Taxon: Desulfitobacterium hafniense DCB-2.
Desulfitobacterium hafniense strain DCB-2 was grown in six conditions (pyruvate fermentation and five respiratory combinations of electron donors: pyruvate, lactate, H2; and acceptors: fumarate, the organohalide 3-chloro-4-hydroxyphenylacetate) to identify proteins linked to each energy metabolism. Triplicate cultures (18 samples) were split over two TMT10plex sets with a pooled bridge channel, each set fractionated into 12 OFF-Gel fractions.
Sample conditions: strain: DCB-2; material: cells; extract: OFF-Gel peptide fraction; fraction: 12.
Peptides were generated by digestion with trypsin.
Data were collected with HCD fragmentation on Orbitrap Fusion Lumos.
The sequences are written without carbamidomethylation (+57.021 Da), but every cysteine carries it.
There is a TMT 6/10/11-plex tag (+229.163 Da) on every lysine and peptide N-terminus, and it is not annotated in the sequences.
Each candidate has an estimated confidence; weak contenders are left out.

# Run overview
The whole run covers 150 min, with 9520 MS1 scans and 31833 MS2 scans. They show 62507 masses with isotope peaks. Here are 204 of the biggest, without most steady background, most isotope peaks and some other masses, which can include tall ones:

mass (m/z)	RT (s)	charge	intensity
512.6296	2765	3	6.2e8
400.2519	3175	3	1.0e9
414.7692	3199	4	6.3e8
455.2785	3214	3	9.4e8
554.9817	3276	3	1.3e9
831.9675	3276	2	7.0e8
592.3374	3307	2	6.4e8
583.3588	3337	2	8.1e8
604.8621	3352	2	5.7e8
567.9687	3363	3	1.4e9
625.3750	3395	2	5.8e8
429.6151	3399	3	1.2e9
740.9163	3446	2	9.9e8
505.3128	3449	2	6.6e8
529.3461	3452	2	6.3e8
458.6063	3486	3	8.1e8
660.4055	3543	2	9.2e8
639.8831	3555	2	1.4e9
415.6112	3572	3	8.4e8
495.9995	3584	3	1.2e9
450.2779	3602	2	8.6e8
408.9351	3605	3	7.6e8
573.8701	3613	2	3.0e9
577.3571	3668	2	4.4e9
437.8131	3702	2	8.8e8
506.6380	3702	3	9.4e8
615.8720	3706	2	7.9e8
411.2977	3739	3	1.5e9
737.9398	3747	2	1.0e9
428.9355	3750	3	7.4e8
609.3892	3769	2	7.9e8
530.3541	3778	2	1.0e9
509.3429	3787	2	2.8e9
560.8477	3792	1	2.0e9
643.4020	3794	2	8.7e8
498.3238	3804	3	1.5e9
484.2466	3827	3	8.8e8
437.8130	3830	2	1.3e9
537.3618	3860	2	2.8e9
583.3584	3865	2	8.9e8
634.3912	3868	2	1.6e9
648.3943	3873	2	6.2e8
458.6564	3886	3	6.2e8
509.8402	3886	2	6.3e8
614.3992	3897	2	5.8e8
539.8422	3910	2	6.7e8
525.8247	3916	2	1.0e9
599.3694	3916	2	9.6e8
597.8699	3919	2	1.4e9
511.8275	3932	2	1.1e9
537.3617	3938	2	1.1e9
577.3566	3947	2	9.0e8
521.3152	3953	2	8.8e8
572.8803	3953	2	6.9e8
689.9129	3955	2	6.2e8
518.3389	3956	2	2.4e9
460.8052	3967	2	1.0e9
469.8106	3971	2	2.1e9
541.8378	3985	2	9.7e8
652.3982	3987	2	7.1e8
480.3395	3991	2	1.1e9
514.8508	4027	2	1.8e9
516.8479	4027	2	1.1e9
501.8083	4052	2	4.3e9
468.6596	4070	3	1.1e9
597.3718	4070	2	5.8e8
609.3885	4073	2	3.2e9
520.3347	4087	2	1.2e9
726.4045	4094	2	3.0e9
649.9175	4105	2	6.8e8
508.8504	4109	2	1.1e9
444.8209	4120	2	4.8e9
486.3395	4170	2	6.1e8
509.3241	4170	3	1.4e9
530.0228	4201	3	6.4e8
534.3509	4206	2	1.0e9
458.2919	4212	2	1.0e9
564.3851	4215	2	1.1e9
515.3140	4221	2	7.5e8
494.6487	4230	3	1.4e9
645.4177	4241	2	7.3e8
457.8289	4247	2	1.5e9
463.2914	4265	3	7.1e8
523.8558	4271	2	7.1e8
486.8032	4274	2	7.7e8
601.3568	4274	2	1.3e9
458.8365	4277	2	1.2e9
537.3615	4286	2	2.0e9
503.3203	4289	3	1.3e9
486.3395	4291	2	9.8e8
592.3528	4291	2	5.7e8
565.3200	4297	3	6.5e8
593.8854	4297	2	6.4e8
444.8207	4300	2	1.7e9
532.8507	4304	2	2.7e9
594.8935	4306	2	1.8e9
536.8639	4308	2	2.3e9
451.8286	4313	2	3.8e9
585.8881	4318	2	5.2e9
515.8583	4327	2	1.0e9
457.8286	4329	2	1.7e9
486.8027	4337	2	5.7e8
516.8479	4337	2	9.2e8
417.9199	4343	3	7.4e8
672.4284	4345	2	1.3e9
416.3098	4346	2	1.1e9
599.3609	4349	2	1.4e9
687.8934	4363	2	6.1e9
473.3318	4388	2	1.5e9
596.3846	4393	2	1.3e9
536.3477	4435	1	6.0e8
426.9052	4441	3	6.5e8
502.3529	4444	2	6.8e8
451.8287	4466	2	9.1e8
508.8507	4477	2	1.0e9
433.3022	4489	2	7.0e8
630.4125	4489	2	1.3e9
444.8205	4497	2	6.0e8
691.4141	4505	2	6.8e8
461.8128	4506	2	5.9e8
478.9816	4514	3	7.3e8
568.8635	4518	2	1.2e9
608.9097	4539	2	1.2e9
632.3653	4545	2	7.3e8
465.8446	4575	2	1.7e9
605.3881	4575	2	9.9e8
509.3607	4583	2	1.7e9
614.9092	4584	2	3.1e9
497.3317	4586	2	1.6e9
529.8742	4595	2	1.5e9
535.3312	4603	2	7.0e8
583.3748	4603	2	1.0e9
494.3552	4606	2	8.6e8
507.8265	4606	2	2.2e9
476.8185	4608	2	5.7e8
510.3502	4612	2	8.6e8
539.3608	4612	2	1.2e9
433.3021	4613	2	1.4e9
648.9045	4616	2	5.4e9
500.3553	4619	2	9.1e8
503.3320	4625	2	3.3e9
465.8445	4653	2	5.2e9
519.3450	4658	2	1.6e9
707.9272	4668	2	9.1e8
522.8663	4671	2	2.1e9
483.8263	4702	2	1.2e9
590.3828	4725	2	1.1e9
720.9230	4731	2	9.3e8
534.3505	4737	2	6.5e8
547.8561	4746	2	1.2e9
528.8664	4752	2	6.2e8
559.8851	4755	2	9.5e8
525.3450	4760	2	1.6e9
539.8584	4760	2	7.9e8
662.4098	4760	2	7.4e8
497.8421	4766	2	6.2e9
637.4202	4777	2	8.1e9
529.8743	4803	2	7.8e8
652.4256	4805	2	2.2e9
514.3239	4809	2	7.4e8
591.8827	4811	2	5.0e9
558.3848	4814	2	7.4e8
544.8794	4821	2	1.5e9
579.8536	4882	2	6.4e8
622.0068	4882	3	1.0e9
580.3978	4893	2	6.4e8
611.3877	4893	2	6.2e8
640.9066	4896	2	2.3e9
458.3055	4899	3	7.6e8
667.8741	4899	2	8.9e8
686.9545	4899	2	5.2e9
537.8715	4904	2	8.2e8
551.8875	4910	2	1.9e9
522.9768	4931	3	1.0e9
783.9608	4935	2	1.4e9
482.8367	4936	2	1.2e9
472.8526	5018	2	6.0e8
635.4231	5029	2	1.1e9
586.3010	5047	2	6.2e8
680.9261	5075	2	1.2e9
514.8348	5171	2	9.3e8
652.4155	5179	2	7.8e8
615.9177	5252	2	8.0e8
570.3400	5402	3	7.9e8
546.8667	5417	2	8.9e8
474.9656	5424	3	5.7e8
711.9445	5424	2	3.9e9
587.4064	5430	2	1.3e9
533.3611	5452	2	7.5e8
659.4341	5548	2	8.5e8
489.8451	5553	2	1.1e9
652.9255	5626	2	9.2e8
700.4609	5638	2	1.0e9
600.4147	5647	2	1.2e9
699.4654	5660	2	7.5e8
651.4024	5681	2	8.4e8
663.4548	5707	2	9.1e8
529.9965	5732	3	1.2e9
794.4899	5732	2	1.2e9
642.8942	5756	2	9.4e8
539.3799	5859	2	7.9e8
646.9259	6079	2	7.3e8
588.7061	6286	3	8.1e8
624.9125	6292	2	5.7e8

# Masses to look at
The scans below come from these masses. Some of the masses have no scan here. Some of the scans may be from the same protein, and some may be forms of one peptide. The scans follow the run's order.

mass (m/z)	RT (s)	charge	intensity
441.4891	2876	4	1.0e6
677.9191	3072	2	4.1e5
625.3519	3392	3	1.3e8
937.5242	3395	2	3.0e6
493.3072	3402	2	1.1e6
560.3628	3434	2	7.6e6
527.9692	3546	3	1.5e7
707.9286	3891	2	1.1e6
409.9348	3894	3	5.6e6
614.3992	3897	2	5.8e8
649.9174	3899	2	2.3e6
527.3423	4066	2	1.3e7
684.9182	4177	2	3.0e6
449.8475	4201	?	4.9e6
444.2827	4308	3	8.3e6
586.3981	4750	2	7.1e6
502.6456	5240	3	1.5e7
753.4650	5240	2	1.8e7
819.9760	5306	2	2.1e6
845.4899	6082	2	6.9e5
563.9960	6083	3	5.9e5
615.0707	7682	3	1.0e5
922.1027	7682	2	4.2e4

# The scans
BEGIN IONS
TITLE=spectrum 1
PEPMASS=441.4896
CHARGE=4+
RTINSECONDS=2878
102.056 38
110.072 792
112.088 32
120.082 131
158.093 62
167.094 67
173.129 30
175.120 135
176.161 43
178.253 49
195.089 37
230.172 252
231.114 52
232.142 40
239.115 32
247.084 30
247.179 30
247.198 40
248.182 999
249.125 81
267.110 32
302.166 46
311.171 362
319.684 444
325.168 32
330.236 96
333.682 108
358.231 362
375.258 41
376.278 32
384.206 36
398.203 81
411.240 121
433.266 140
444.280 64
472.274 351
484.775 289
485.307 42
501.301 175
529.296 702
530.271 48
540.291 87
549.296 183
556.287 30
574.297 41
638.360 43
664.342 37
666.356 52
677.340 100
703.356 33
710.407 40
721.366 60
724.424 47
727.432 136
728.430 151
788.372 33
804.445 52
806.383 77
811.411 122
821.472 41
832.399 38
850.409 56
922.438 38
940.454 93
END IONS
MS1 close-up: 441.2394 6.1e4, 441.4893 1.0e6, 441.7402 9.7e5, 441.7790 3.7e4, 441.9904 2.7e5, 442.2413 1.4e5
Peaks accounted for: none made
Suggested sequence: no peptide assigned

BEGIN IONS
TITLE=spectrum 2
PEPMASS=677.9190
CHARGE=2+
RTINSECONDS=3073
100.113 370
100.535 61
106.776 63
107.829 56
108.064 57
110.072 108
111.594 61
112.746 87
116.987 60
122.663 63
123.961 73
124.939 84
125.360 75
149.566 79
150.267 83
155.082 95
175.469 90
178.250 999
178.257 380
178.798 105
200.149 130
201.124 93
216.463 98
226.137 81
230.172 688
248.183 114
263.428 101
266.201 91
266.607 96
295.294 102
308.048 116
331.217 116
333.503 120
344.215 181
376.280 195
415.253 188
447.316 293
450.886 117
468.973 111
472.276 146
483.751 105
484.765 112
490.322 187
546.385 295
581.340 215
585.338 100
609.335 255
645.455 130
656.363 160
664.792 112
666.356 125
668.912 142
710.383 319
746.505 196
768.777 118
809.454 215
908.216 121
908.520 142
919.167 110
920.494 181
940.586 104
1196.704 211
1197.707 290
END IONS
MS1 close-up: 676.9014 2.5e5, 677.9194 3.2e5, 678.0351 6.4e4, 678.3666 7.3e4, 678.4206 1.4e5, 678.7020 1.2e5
Peaks accounted for:
* 376.28 = y(1) +K
* 447.32 = y(2) +A
* 546.39 = y(3) +V
* 645.46 = y(4) +V
* 746.51 = y(5) +T
* 940.59 = y(7) +GH
* 344.22 = b(1) +N
* 415.25 = b(2) +A
* 472.28 = b(3) +G
* 609.34 = b(4) +H
* 710.38 = b(5) +T
* 809.45 = b(6) +V
* 908.52 = b(7) +V
* 581.34 = a(4)
* 668.91 = precursor-H2O²⁺
* 110.07 = immonium H
* 230.17 = cleaved tag
Suggested sequence: NAGHTVVAK
Assignment confidence: 0.99
From: Adenylosuccinate synthetase (purA, B8G0I5)

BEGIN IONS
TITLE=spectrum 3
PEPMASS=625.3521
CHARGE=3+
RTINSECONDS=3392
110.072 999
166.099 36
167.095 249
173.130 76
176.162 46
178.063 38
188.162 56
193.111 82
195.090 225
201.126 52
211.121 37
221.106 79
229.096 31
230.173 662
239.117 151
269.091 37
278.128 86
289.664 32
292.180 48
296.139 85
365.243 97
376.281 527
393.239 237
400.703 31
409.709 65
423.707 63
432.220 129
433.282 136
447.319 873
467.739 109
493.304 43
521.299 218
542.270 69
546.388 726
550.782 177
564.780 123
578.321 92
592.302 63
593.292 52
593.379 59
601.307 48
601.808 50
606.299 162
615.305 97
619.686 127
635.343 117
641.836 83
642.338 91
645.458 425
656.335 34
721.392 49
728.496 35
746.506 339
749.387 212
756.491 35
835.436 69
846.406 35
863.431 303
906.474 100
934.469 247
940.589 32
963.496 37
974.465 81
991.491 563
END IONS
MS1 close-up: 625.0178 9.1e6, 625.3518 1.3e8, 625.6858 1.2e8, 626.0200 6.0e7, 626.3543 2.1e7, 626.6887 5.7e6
Compared with scan 2, the neutral mass is about 519.21 Da heavier. The peaks in common include scan 2's y(1), y(2), y(3), y(4), y(5) and y(7). Shifted by that mass: that scan's b(1) to 863.43 (b(6) here), b(2) to 934.47 (b(7) here), b(3) to 991.49 (b(8) here).
Peaks accounted for:
* 376.28 = y(1) +K
* 447.32 = y(2) +A
* 546.39 = y(3) +V
* 645.46 = y(4) +V
* 746.51 = y(5) +T
* 940.59 = y(7) +GH
* 393.24 = b(1) +Y
* 521.30 = b(2) +Q
* 578.32 = b(3) +G
* 635.34 = b(4) +G
* 749.39 = b(5) +N
* 863.43 = b(6) +N
* 934.47 = b(7) +A
* 991.49 = b(8) +G
* 564.78 = b(9)²⁺ +H
* 615.31 = b(10)²⁺ +T
* 728.50 = y(5)-H2O
* 433.28 = y(6)-H2O²⁺
* 846.41 = b(6)-NH3
* 974.47 = b(8)-NH3
* 606.30 = b(10)-H2O²⁺
* 365.24 = a(1)
* 493.30 = a(2)
* 721.39 = a(5)
* 835.44 = a(6)
* 906.47 = a(7)
* 963.50 = a(8)
* 619.69 = precursor-NH3³⁺
* 167.10 = internal-GH-CO
* 173.13 = internal-TV-CO
* 195.09 = internal-GH
* 201.13 = internal-TV
* 211.12 = internal-HT-CO
* 221.11 = internal-HT-H2O
* 229.10 = internal-NN
* 239.12 = internal-HT
* 278.13 = internal-GHT-H2O
* 296.14 = internal-GHT
* 110.07 = immonium H
* 230.17 = cleaved tag
Suggested sequence: YQGGNNAGHTVVAK
Assignment confidence: 0.99
From: Adenylosuccinate synthetase (purA, B8G0I5)

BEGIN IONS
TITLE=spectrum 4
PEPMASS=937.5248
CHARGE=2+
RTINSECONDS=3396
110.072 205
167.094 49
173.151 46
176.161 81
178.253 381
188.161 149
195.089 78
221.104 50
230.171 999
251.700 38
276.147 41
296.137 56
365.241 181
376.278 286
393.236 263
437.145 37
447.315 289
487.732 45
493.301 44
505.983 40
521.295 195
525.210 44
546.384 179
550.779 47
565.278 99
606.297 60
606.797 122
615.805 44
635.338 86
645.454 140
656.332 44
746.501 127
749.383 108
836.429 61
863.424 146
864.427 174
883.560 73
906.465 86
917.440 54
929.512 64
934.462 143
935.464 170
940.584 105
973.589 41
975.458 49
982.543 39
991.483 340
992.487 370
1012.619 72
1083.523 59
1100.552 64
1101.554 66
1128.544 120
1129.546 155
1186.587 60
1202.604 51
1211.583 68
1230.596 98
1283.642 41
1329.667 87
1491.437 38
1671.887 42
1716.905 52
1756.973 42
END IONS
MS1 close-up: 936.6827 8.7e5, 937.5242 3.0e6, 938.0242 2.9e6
Same neutral mass as scan 3, at another charge and at about the same time. Recurring here: that scan's b(7), b(8), y(1), y(2), y(3), y(4), y(5) and y(7).
Peaks accounted for:
* 376.28 = y(1) +K
* 447.32 = y(2) +A
* 546.38 = y(3) +V
* 645.45 = y(4) +V
* 746.50 = y(5) +T
* 883.56 = y(6) +H
* 940.58 = y(7) +G
* 393.24 = b(1) +Y
* 521.30 = b(2) +Q
* 635.34 = b(4) +GG
* 749.38 = b(5) +N
* 863.42 = b(6) +N
* 934.46 = b(7) +A
* 991.48 = b(8) +G
* 1128.54 = b(9) +H
* 917.44 = b(7)-NH3
* 1211.58 = b(10)-H2O
* 606.30 = b(10)-H2O²⁺
* 365.24 = a(1)
* 493.30 = a(2)
* 906.47 = a(7)
* 1100.55 = a(9)
* 167.09 = internal-GH-CO
* 195.09 = internal-GH
* 296.14 = internal-GHT
* 110.07 = immonium H
* 230.17 = cleaved tag
* 935.46 = b(7)+i
* 992.49 = b(8)+i
* 1101.55 = a(9)+i
* 1129.55 = b(9)+i
Suggested sequence: YQGGNNAGHTVVAK
Assignment confidence: 0.99
From: Adenylosuccinate synthetase (purA, B8G0I5)

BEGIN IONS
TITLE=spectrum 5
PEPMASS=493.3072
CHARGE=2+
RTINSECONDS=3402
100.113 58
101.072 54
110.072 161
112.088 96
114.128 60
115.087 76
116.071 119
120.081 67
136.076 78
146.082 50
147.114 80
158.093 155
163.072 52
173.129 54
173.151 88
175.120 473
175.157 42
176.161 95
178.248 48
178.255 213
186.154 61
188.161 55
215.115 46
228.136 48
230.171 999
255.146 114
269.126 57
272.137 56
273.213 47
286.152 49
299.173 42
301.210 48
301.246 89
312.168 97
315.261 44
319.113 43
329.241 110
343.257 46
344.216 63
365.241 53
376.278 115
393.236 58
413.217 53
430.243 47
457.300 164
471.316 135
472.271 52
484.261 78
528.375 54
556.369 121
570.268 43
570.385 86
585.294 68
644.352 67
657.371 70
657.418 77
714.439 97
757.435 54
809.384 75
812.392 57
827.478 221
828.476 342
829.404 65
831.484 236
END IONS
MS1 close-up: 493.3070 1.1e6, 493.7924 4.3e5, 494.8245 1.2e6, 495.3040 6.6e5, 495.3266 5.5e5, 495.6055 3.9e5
Peaks accounted for:
* 175.12 = y(1) +R
* 430.24 = y(4) +TGP
* 657.37 = y(6) +QV
* 329.24 = b(1) +V
* 457.30 = b(2) +Q
* 556.37 = b(3) +V
* 657.42 = b(4) +T
* 714.44 = b(5) +G
* 158.09 = y(1)-NH3
* 255.15 = y(2)-NH3
* 312.17 = y(3)-NH3
* 413.22 = y(4)-NH3
* 301.25 = a(1)
* 528.38 = a(3)
* 101.07 = immonium Q
* 112.09 = immonium R-NH3
* 230.17 = cleaved tag
Suggested sequence: VQVTGPR
Assignment confidence: 0.80
From: Phosphate propanoyltransferase (Dhaf_4034, B8FT28), if the peptide is right

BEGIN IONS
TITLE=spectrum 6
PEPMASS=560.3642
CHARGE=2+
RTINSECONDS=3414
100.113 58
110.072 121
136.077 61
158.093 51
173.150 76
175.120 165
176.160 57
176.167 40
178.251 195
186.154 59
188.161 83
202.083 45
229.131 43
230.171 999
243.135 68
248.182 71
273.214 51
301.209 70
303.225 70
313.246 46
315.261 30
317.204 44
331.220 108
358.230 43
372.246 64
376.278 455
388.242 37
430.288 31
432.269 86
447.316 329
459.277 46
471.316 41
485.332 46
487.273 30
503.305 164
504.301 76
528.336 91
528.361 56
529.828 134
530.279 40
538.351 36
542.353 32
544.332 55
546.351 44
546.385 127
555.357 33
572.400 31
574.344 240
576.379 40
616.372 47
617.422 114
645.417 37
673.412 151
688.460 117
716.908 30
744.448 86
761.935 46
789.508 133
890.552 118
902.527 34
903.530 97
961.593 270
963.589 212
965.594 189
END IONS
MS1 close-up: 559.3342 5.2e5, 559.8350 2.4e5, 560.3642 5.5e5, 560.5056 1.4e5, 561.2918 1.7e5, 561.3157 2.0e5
Peaks accounted for:
* 376.28 = y(1) +K
* 447.32 = y(2) +A
* 546.39 = y(3) +V
* 617.42 = y(4) +A
* 688.46 = y(5) +A
* 789.51 = y(6) +T
* 331.22 = b(1) +T
* 432.27 = b(2) +T
* 503.31 = b(3) +A
* 574.34 = b(4) +A
* 673.41 = b(5) +V
* 744.45 = b(6) +A
* 430.29 = y(2)-NH3
* 303.23 = a(1)
* 546.35 = a(4)
* 645.42 = a(5)
* 230.17 = cleaved tag
Suggested sequence: TTAAVAK
Assignment confidence: 0.99
From: Putative K(+)-stimulated pyrophosphate-energized sodium pump (hppA, B8FXV7)

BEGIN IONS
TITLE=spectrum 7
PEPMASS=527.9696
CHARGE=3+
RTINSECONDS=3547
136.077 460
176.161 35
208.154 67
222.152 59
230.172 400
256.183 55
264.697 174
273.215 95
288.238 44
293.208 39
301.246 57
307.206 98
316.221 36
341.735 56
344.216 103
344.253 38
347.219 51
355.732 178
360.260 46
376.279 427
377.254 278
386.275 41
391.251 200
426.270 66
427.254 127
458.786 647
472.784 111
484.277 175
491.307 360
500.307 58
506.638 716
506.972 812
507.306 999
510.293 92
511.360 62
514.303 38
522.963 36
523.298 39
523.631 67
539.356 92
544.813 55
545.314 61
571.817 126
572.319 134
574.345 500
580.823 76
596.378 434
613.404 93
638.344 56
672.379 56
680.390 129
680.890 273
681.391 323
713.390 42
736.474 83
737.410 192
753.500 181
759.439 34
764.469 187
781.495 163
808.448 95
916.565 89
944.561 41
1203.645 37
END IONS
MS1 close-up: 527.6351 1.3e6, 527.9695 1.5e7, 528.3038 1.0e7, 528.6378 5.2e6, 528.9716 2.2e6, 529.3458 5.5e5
Peaks accounted for:
* 376.28 = y(1) +K
* 491.31 = y(2) +D
* 638.34 = y(3) +M[+15.9949]
* 386.28 = b(1) +R
* 222.15 = b(2)²⁺ +G
* 613.40 = b(4) +IG
* 307.21 = b(4)²⁺
* 355.73 = b(5)²⁺ +P
* 781.50 = b(6) +A
* 391.25 = b(6)²⁺
* 944.56 = b(7) +Y
* 472.78 = b(7)²⁺
* 574.35 = y(3)-CH4SO
* 737.41 = y(4)-CH4SO
* 808.45 = y(5)-CH4SO
* 426.27 = b(2)-NH3
* 539.36 = b(3)-NH3
* 596.38 = b(4)-NH3
* 347.22 = b(5)-NH3²⁺
* 764.47 = b(6)-NH3
* 753.50 = a(6)
* 916.57 = a(7)
* 506.64 = precursor-CH4SO³⁺
* 136.08 = immonium Y
* 230.17 = cleaved tag
* 506.97 = precursor-CH4SO³⁺+i
* 507.31 = precursor-CH4SO³⁺+2i
Suggested sequence: RGIGPAYM[+15.9949]DK
Assignment confidence: 0.99
From: Adenylosuccinate synthetase (purA, B8G0I5)

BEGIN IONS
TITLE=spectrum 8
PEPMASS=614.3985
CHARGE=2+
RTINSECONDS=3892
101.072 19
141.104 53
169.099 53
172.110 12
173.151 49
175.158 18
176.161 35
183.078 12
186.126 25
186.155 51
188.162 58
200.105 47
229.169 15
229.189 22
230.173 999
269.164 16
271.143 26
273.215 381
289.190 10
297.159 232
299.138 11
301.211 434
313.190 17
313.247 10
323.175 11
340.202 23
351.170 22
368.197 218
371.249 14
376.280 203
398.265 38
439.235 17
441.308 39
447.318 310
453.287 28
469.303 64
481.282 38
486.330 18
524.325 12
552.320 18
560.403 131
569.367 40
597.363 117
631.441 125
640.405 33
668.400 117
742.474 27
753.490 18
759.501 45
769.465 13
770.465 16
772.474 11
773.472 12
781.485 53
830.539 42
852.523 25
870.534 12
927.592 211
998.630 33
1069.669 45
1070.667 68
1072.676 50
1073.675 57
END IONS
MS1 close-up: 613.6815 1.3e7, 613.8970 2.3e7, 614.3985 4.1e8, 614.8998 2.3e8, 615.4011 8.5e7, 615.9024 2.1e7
Peaks accounted for:
* 376.28 = y(1) +K
* 447.32 = y(2) +A
* 560.40 = y(3) +I
* 631.44 = y(4) +A
* 759.50 = y(5) +Q
* 830.54 = y(6) +A
* 927.59 = y(7) +P
* 301.21 = b(1) +A
* 398.27 = b(2) +P
* 469.30 = b(3) +A
* 597.36 = b(4) +Q
* 668.40 = b(5) +A
* 781.49 = b(6) +I
* 852.52 = b(7) +A
* 742.47 = y(5)-NH3
* 273.22 = a(1)
* 441.31 = a(3)
* 569.37 = a(4)
* 640.41 = a(5)
* 753.49 = a(6)
* 141.10 = internal-PA-CO
* 169.10 = internal-PA
* 172.11 = internal-AQ-CO
* 200.11 = internal-AQ
* 271.14 = internal-AQA
* 297.16 = internal-PAQ
* 313.19 = internal-QAI
* 368.20 = internal-PAQA
* 481.28 = internal-PAQAI
* 552.32 = internal-PAQAIA
* 101.07 = immonium Q
* 230.17 = cleaved tag
Suggested sequence: APAQAIAK
Assignment confidence: 0.99
From: Putative K(+)-stimulated pyrophosphate-energized sodium pump (hppA, B8FXV7)

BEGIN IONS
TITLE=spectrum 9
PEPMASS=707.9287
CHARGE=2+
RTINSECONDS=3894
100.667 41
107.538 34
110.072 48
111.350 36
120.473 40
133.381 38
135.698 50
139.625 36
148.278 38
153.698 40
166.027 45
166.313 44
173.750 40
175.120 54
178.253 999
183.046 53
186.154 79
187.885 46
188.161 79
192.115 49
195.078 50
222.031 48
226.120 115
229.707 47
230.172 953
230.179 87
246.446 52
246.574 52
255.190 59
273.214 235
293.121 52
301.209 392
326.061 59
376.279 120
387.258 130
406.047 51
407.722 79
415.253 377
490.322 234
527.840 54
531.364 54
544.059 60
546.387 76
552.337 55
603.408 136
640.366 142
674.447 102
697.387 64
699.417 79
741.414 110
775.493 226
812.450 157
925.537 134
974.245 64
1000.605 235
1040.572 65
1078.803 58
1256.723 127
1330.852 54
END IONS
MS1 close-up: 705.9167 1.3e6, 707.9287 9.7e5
Peaks accounted for:
* 376.28 = y(1) +K
* 490.32 = y(2) +N
* 603.41 = y(3) +L
* 674.45 = y(4) +A
* 775.49 = y(5) +T
* 1000.61 = y(7) +PQ
* 301.21 = b(1) +A
* 415.25 = b(2) +N
* 640.37 = b(4) +PQ
* 741.41 = b(5) +T
* 812.45 = b(6) +A
* 925.54 = b(7) +L
* 273.21 = a(1)
* 387.26 = a(2)
* 699.42 = precursor-NH3²⁺
* 230.17 = cleaved tag
Suggested sequence: ANPQTALNK
Assignment confidence: 0.99
From: Putative K(+)-stimulated pyrophosphate-energized sodium pump (hppA, B8FXV7)

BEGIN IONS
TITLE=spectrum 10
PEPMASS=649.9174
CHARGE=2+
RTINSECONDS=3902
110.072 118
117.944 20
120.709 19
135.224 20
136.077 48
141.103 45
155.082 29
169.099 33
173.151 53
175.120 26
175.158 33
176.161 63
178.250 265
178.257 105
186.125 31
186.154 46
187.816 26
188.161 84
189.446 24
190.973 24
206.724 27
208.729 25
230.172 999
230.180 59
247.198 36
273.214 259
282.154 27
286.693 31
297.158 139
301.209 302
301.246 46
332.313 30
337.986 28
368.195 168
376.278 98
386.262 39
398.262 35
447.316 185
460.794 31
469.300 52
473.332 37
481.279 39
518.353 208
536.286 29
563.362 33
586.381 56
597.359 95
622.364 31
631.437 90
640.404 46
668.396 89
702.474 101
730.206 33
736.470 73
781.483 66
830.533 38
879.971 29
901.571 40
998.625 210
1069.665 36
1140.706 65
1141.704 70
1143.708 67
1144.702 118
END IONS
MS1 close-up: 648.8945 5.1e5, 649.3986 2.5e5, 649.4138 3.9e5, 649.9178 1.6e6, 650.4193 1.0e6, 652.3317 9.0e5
Compared with scan 8, this peptide measures about 71.04 Da heavier. Recurring here: scan 8's b(1), b(2), b(3), b(4), b(5) and b(6). Moved by the same mass: that scan's y(1) to 447.32 (y(2) here), y(2) to 518.35 (y(3) here), y(3) to 631.44 (y(4) here), y(4) to 702.47 (y(5) here), y(5) to 830.53 (y(6) here).
Peaks accounted for:
* 447.32 = y(2) +KA
* 518.35 = y(3) +A
* 631.44 = y(4) +I
* 702.47 = y(5) +A
* 830.53 = y(6) +Q
* 901.57 = y(7) +A
* 998.63 = y(8) +P
* 301.21 = b(1) +A
* 398.26 = b(2) +P
* 469.30 = b(3) +A
* 597.36 = b(4) +Q
* 668.40 = b(5) +A
* 781.48 = b(6) +I
* 273.21 = a(1)
* 640.40 = a(5)
* 297.16 = internal-PAQ
* 368.20 = internal-PAQA
* 481.28 = internal-PAQAI
* 230.17 = cleaved tag
Suggested sequence: APAQAIAKA
Assignment confidence: 0.99
From: Putative K(+)-stimulated pyrophosphate-energized sodium pump (hppA, B8FXV7)

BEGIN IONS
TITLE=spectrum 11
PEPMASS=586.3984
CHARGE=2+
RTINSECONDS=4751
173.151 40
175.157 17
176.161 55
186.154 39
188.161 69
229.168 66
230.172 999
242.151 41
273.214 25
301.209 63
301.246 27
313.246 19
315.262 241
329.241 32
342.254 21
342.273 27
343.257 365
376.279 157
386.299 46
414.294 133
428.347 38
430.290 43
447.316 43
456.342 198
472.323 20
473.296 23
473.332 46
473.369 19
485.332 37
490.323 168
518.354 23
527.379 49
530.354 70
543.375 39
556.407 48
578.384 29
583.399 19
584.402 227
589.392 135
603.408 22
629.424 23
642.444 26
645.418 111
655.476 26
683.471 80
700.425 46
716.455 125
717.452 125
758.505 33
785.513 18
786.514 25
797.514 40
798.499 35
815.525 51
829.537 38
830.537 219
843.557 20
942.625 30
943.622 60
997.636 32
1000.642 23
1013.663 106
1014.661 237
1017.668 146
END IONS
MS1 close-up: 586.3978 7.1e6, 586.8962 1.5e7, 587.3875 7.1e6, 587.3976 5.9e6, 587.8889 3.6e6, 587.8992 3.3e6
Peaks accounted for:
* 376.28 = y(1) +K
* 473.33 = y(2) +P
* 530.35 = y(3) +G
* 629.42 = y(4) +V
* 843.56 = y(6) +TL
* 329.24 = b(1) +V
* 430.29 = b(2) +T
* 543.38 = b(3) +L
* 642.44 = b(4) +V
* 301.25 = a(1)
* 230.17 = cleaved tag
Suggested sequence: VTLVGPK
Assignment confidence: 0.90
From: Phosphate propanoyltransferase (Dhaf_4034, B8FT28)

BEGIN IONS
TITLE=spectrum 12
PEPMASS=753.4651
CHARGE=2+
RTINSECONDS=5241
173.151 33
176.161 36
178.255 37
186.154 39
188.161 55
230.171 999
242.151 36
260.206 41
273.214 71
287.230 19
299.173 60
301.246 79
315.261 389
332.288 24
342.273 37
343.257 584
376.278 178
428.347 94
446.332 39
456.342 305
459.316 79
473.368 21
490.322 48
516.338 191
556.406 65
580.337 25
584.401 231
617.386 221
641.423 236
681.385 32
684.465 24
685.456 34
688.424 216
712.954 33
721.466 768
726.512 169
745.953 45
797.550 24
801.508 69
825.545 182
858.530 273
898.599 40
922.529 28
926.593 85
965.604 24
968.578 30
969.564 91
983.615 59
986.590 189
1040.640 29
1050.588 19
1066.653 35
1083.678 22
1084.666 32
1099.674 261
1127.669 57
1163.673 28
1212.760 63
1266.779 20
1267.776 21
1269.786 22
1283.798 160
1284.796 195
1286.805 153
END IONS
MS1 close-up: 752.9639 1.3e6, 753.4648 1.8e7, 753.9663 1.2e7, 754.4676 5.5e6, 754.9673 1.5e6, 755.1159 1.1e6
Peaks accounted for:
* 376.28 = y(1) +K
* 580.34 = y(3) +GM[+15.9949]
* 681.39 = y(4) +T
* 922.53 = y(7) +GLA
* 1050.59 = y(8) +Q
* 1163.67 = y(9) +I
* 343.26 = b(1) +I
* 456.34 = b(2) +I
* 584.40 = b(3) +Q
* 641.42 = b(4) +G
* 825.55 = b(6) +LA
* 926.59 = b(7) +T
* 983.62 = b(8) +G
* 459.32 = y(2)-CH4SO
* 516.34 = y(3)-CH4SO
* 617.39 = y(4)-CH4SO
* 688.42 = y(5)-CH4SO
* 801.51 = y(6)-CH4SO
* 858.53 = y(7)-CH4SO
* 986.59 = y(8)-CH4SO
* 1099.67 = y(9)-CH4SO
* 965.60 = b(8)-H2O
* 1066.65 = b(9)-CH4SO
* 315.26 = a(1)
* 428.35 = a(2)
* 556.41 = a(3)
* 797.55 = a(6)
* 898.60 = a(7)
* 721.47 = precursor-CH4SO²⁺
* 242.15 = internal-GLA
* 299.17 = internal-IQG
* 230.17 = cleaved tag
Suggested sequence: IIQGLATGM[+15.9949]K
Assignment confidence: 0.99
From: Putative K(+)-stimulated pyrophosphate-energized sodium pump (hppA, B8FXV7)

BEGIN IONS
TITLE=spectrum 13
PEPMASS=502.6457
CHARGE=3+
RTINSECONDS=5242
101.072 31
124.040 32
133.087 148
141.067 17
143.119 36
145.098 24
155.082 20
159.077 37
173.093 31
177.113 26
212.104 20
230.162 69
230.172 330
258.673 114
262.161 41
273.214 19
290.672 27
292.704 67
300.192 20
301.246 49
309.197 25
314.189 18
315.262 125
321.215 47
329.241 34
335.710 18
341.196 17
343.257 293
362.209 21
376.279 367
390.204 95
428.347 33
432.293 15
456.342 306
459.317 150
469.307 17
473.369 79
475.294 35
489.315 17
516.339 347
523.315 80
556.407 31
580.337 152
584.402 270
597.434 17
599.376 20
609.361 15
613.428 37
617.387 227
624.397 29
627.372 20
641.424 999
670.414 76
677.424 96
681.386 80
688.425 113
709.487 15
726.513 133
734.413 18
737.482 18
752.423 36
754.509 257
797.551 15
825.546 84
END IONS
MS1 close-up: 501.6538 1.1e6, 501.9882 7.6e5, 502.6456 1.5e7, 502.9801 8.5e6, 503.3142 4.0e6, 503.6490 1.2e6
The same neutral mass as scan 12, at another charge and at about the same time. Shared peaks include that scan's b(1), b(2), b(3), b(4), b(6), y(1), y(3) and y(4).
Peaks accounted for:
* 376.28 = y(1) +K
* 523.32 = y(2) +M[+15.9949]
* 262.16 = y(2)²⁺
* 580.34 = y(3) +G
* 290.67 = y(3)²⁺
* 681.39 = y(4) +T
* 341.20 = y(4)²⁺
* 752.42 = y(5) +A
* 343.26 = b(1) +I
* 456.34 = b(2) +I
* 584.40 = b(3) +Q
* 641.42 = b(4) +G
* 754.51 = b(5) +L
* 825.55 = b(6) +A
* 459.32 = y(2)-CH4SO
* 230.16 = y(2)-CH4SO²⁺
* 516.34 = y(3)-CH4SO
* 258.67 = y(3)-CH4SO²⁺
* 617.39 = y(4)-CH4SO
* 309.20 = y(4)-CH4SO²⁺
* 688.43 = y(5)-CH4SO
* 734.41 = y(5)-H2O
* 624.40 = b(4)-NH3
* 737.48 = b(5)-NH3
* 315.26 = a(1)
* 428.35 = a(2)
* 556.41 = a(3)
* 613.43 = a(4)
* 726.51 = a(5)
* 797.55 = a(6)
* 141.07 = internal-TG-H2O
* 145.10 = internal-AT-CO
* 155.08 = internal-AT-H2O
* 159.08 = internal-TG
* 173.09 = internal-AT
* 101.07 = immonium Q
* 230.17 = cleaved tag
Suggested sequence: IIQGLATGM[+15.9949]K
Assignment confidence: 0.99
From: Putative K(+)-stimulated pyrophosphate-energized sodium pump (hppA, B8FXV7)

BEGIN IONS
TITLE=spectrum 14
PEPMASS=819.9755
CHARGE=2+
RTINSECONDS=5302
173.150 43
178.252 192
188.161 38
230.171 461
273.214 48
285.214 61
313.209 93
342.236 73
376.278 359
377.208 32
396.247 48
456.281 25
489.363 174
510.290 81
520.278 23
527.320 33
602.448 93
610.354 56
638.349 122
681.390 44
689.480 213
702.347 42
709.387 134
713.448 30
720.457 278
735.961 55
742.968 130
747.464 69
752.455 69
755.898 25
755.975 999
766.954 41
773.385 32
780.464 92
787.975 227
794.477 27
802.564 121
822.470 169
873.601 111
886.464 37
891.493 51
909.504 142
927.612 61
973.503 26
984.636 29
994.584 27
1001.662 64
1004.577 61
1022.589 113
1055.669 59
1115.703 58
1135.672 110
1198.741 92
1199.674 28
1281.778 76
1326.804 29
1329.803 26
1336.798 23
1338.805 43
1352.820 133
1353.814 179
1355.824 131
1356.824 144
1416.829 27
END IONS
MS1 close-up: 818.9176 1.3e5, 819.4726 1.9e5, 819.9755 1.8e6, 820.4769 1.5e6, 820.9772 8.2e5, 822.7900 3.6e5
Peaks accounted for:
* 376.28 = y(1) +K
* 489.36 = y(2) +L
* 602.45 = y(3) +L
* 689.48 = y(4) +S
* 802.56 = y(5) +L
* 873.60 = y(6) +A
* 1001.66 = y(7) +Q
* 1115.70 = y(8) +N
* 377.21 = b(1) +M[+15.9949]
* 984.64 = y(7)-NH3
* 1198.74 = y(9)-CH4SO
* 702.35 = b(4)-CH4SO
* 773.39 = b(5)-CH4SO
* 886.46 = b(6)-CH4SO
* 973.50 = b(7)-CH4SO
* 1199.67 = b(9)-CH4SO
* 787.98 = precursor-CH4SO²⁺
* 230.17 = cleaved tag
Suggested sequence: M[+15.9949]M[+15.9949]NQALSLLK
Assignment confidence: 0.99
From: DNA helicase RecQ (Dhaf_2928, B8FYM8)

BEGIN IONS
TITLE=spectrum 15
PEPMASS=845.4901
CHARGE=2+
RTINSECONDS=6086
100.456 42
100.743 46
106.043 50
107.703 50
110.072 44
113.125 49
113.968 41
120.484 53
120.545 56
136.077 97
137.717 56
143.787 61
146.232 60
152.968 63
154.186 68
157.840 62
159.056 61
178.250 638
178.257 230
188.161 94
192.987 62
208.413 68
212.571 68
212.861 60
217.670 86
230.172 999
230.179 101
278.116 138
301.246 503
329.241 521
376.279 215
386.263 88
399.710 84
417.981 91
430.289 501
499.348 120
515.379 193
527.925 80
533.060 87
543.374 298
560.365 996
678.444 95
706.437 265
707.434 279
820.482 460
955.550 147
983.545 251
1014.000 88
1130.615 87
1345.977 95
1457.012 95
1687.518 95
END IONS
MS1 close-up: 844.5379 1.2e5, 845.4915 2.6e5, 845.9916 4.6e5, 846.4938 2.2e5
Peaks accounted for:
* 376.28 = y(1) +K
* 560.37 = y(3) +PS
* 707.43 = y(4) +F
* 329.24 = b(1) +V
* 430.29 = b(2) +T
* 543.37 = b(3) +L
* 706.44 = b(4) +Y
* 820.48 = b(5) +N
* 983.55 = b(6) +Y
* 1130.62 = b(7) +F
* 301.25 = a(1)
* 515.38 = a(3)
* 678.44 = a(4)
* 955.55 = a(6)
* 278.12 = internal-YN
* 136.08 = immonium Y
* 230.17 = cleaved tag
Suggested sequence: VTLYNYFPSK
Assignment confidence: 0.99
From: Transcriptional regulator, TetR family (Dhaf_0907, B8FY83)

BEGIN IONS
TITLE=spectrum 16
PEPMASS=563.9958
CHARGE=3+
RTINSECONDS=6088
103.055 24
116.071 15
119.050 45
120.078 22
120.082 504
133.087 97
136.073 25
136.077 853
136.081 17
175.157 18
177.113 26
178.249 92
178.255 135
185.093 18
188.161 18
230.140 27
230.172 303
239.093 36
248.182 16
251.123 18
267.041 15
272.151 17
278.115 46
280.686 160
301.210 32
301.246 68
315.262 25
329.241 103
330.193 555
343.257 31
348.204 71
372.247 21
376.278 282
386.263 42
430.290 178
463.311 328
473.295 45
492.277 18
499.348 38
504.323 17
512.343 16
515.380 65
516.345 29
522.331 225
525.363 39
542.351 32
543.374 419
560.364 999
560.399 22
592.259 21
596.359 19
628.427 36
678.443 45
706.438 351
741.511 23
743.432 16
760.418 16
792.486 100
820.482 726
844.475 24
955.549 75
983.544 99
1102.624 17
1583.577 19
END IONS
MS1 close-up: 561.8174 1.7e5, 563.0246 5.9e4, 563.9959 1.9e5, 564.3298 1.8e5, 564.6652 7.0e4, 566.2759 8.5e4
The same neutral mass as scan 15, in a different charge state and at about the same time. Shared peaks include that scan's b(1), b(2), b(3), b(4), b(5), b(6), y(1) and y(3).
Peaks accounted for:
* 376.28 = y(1) +K
* 463.31 = y(2) +S
* 560.36 = y(3) +P
* 280.69 = y(3)²⁺
* 329.24 = b(1) +V
* 430.29 = b(2) +T
* 543.37 = b(3) +L
* 706.44 = b(4) +Y
* 820.48 = b(5) +N
* 983.54 = b(6) +Y
* 542.35 = y(3)-H2O
* 525.36 = b(3)-H2O
* 301.25 = a(1)
* 515.38 = a(3)
* 678.44 = a(4)
* 792.49 = a(5)
* 955.55 = a(6)
* 185.09 = internal-PS
* 278.12 = internal-YN
* 120.08 = immonium F
* 136.08 = immonium Y
* 230.17 = cleaved tag
Suggested sequence: VTLYNYFPSK
Assignment confidence: 0.99
From: Transcriptional regulator, TetR family (Dhaf_0907, B8FY83)

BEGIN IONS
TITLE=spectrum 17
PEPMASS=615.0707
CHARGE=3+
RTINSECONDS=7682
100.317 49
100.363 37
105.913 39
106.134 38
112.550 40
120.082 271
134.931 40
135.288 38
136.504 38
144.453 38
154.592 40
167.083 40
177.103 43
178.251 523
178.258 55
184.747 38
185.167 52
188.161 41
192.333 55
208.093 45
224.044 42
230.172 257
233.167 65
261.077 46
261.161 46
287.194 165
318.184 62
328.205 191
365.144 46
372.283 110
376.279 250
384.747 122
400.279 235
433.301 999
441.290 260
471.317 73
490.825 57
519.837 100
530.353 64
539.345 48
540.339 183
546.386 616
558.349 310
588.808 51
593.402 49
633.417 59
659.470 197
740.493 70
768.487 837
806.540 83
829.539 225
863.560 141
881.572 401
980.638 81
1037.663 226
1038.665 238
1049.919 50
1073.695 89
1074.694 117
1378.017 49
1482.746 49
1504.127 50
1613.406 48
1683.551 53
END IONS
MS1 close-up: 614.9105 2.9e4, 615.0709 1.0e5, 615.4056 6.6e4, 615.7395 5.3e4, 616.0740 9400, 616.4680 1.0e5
Peaks accounted for:
* 376.28 = y(1) +K
* 433.30 = y(2) +G
* 546.39 = y(3) +L
* 659.47 = y(4) +L
* 806.54 = y(5) +F
* 863.56 = y(6) +G
* 471.32 = b(3) +AIG
* 558.35 = b(4) +S
* 768.49 = b(6) +PI
* 881.57 = b(7) +L
* 980.64 = b(8) +V
* 1037.66 = b(9) +G
* 540.34 = b(4)-H2O
* 530.35 = a(4)
* 740.49 = a(6)
* 233.17 = internal-FL-CO
* 261.16 = internal-FL
* 318.18 = internal-GFL
* 120.08 = immonium F
* 230.17 = cleaved tag
* 1038.67 = b(9)+i
Suggested sequence: AIGSPILVGFLLGK
Assignment confidence: 0.99
From: Putative K(+)-stimulated pyrophosphate-energized sodium pump (hppA, B8FXV7)

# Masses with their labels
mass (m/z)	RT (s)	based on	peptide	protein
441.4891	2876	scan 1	unknown	-
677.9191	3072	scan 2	NAGHTVVAK	purA
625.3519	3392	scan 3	YQGGNNAGHTVVAK	purA
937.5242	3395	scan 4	YQGGNNAGHTVVAK	purA
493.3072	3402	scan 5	VQVTGPR (uncertain)	Phosphate propanoyltransferase (B8FT28), if the peptide is right
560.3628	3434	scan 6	TTAAVAK	hppA
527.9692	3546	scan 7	RGIGPAYM[+15.9949]DK	purA
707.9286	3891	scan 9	ANPQTALNK	hppA
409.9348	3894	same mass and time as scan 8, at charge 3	APAQAIAK	hppA
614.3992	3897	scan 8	APAQAIAK	hppA
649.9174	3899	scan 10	APAQAIAKA	hppA
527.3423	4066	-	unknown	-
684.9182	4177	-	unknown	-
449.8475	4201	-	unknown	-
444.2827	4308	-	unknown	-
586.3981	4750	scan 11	VTLVGPK	Phosphate propanoyltransferase (B8FT28)
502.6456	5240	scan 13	IIQGLATGM[+15.9949]K	hppA
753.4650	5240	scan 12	IIQGLATGM[+15.9949]K	hppA
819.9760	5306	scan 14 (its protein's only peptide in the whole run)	M[+15.9949]M[+15.9949]NQALSLLK	DNA helicase RecQ (B8FYM8) (rests on one peptide)
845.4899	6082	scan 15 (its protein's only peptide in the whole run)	VTLYNYFPSK	Transcriptional regulator, TetR family (B8FY83) (rests on one peptide)
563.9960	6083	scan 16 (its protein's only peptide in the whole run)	VTLYNYFPSK	Transcriptional regulator, TetR family (B8FY83) (rests on one peptide)
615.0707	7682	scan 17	AIGSPILVGFLLGK	hppA
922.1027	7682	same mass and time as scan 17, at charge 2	AIGSPILVGFLLGK	hppA

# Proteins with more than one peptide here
- Scans 2, 3, 4 and 7: 3 peptides of Adenylosuccinate synthetase (purA, B8G0I5). These scans cover residues 33-46 and 130-139 of its 427 residues.
- Scans 6, 8, 9, 10, 12, 13 and 17: 6 peptides of Putative K(+)-stimulated pyrophosphate-energized sodium pump (hppA, B8FXV7). These scans cover residues 279-287, 352-360, 369-378, 456-462 and 570-583 of its 671 residues.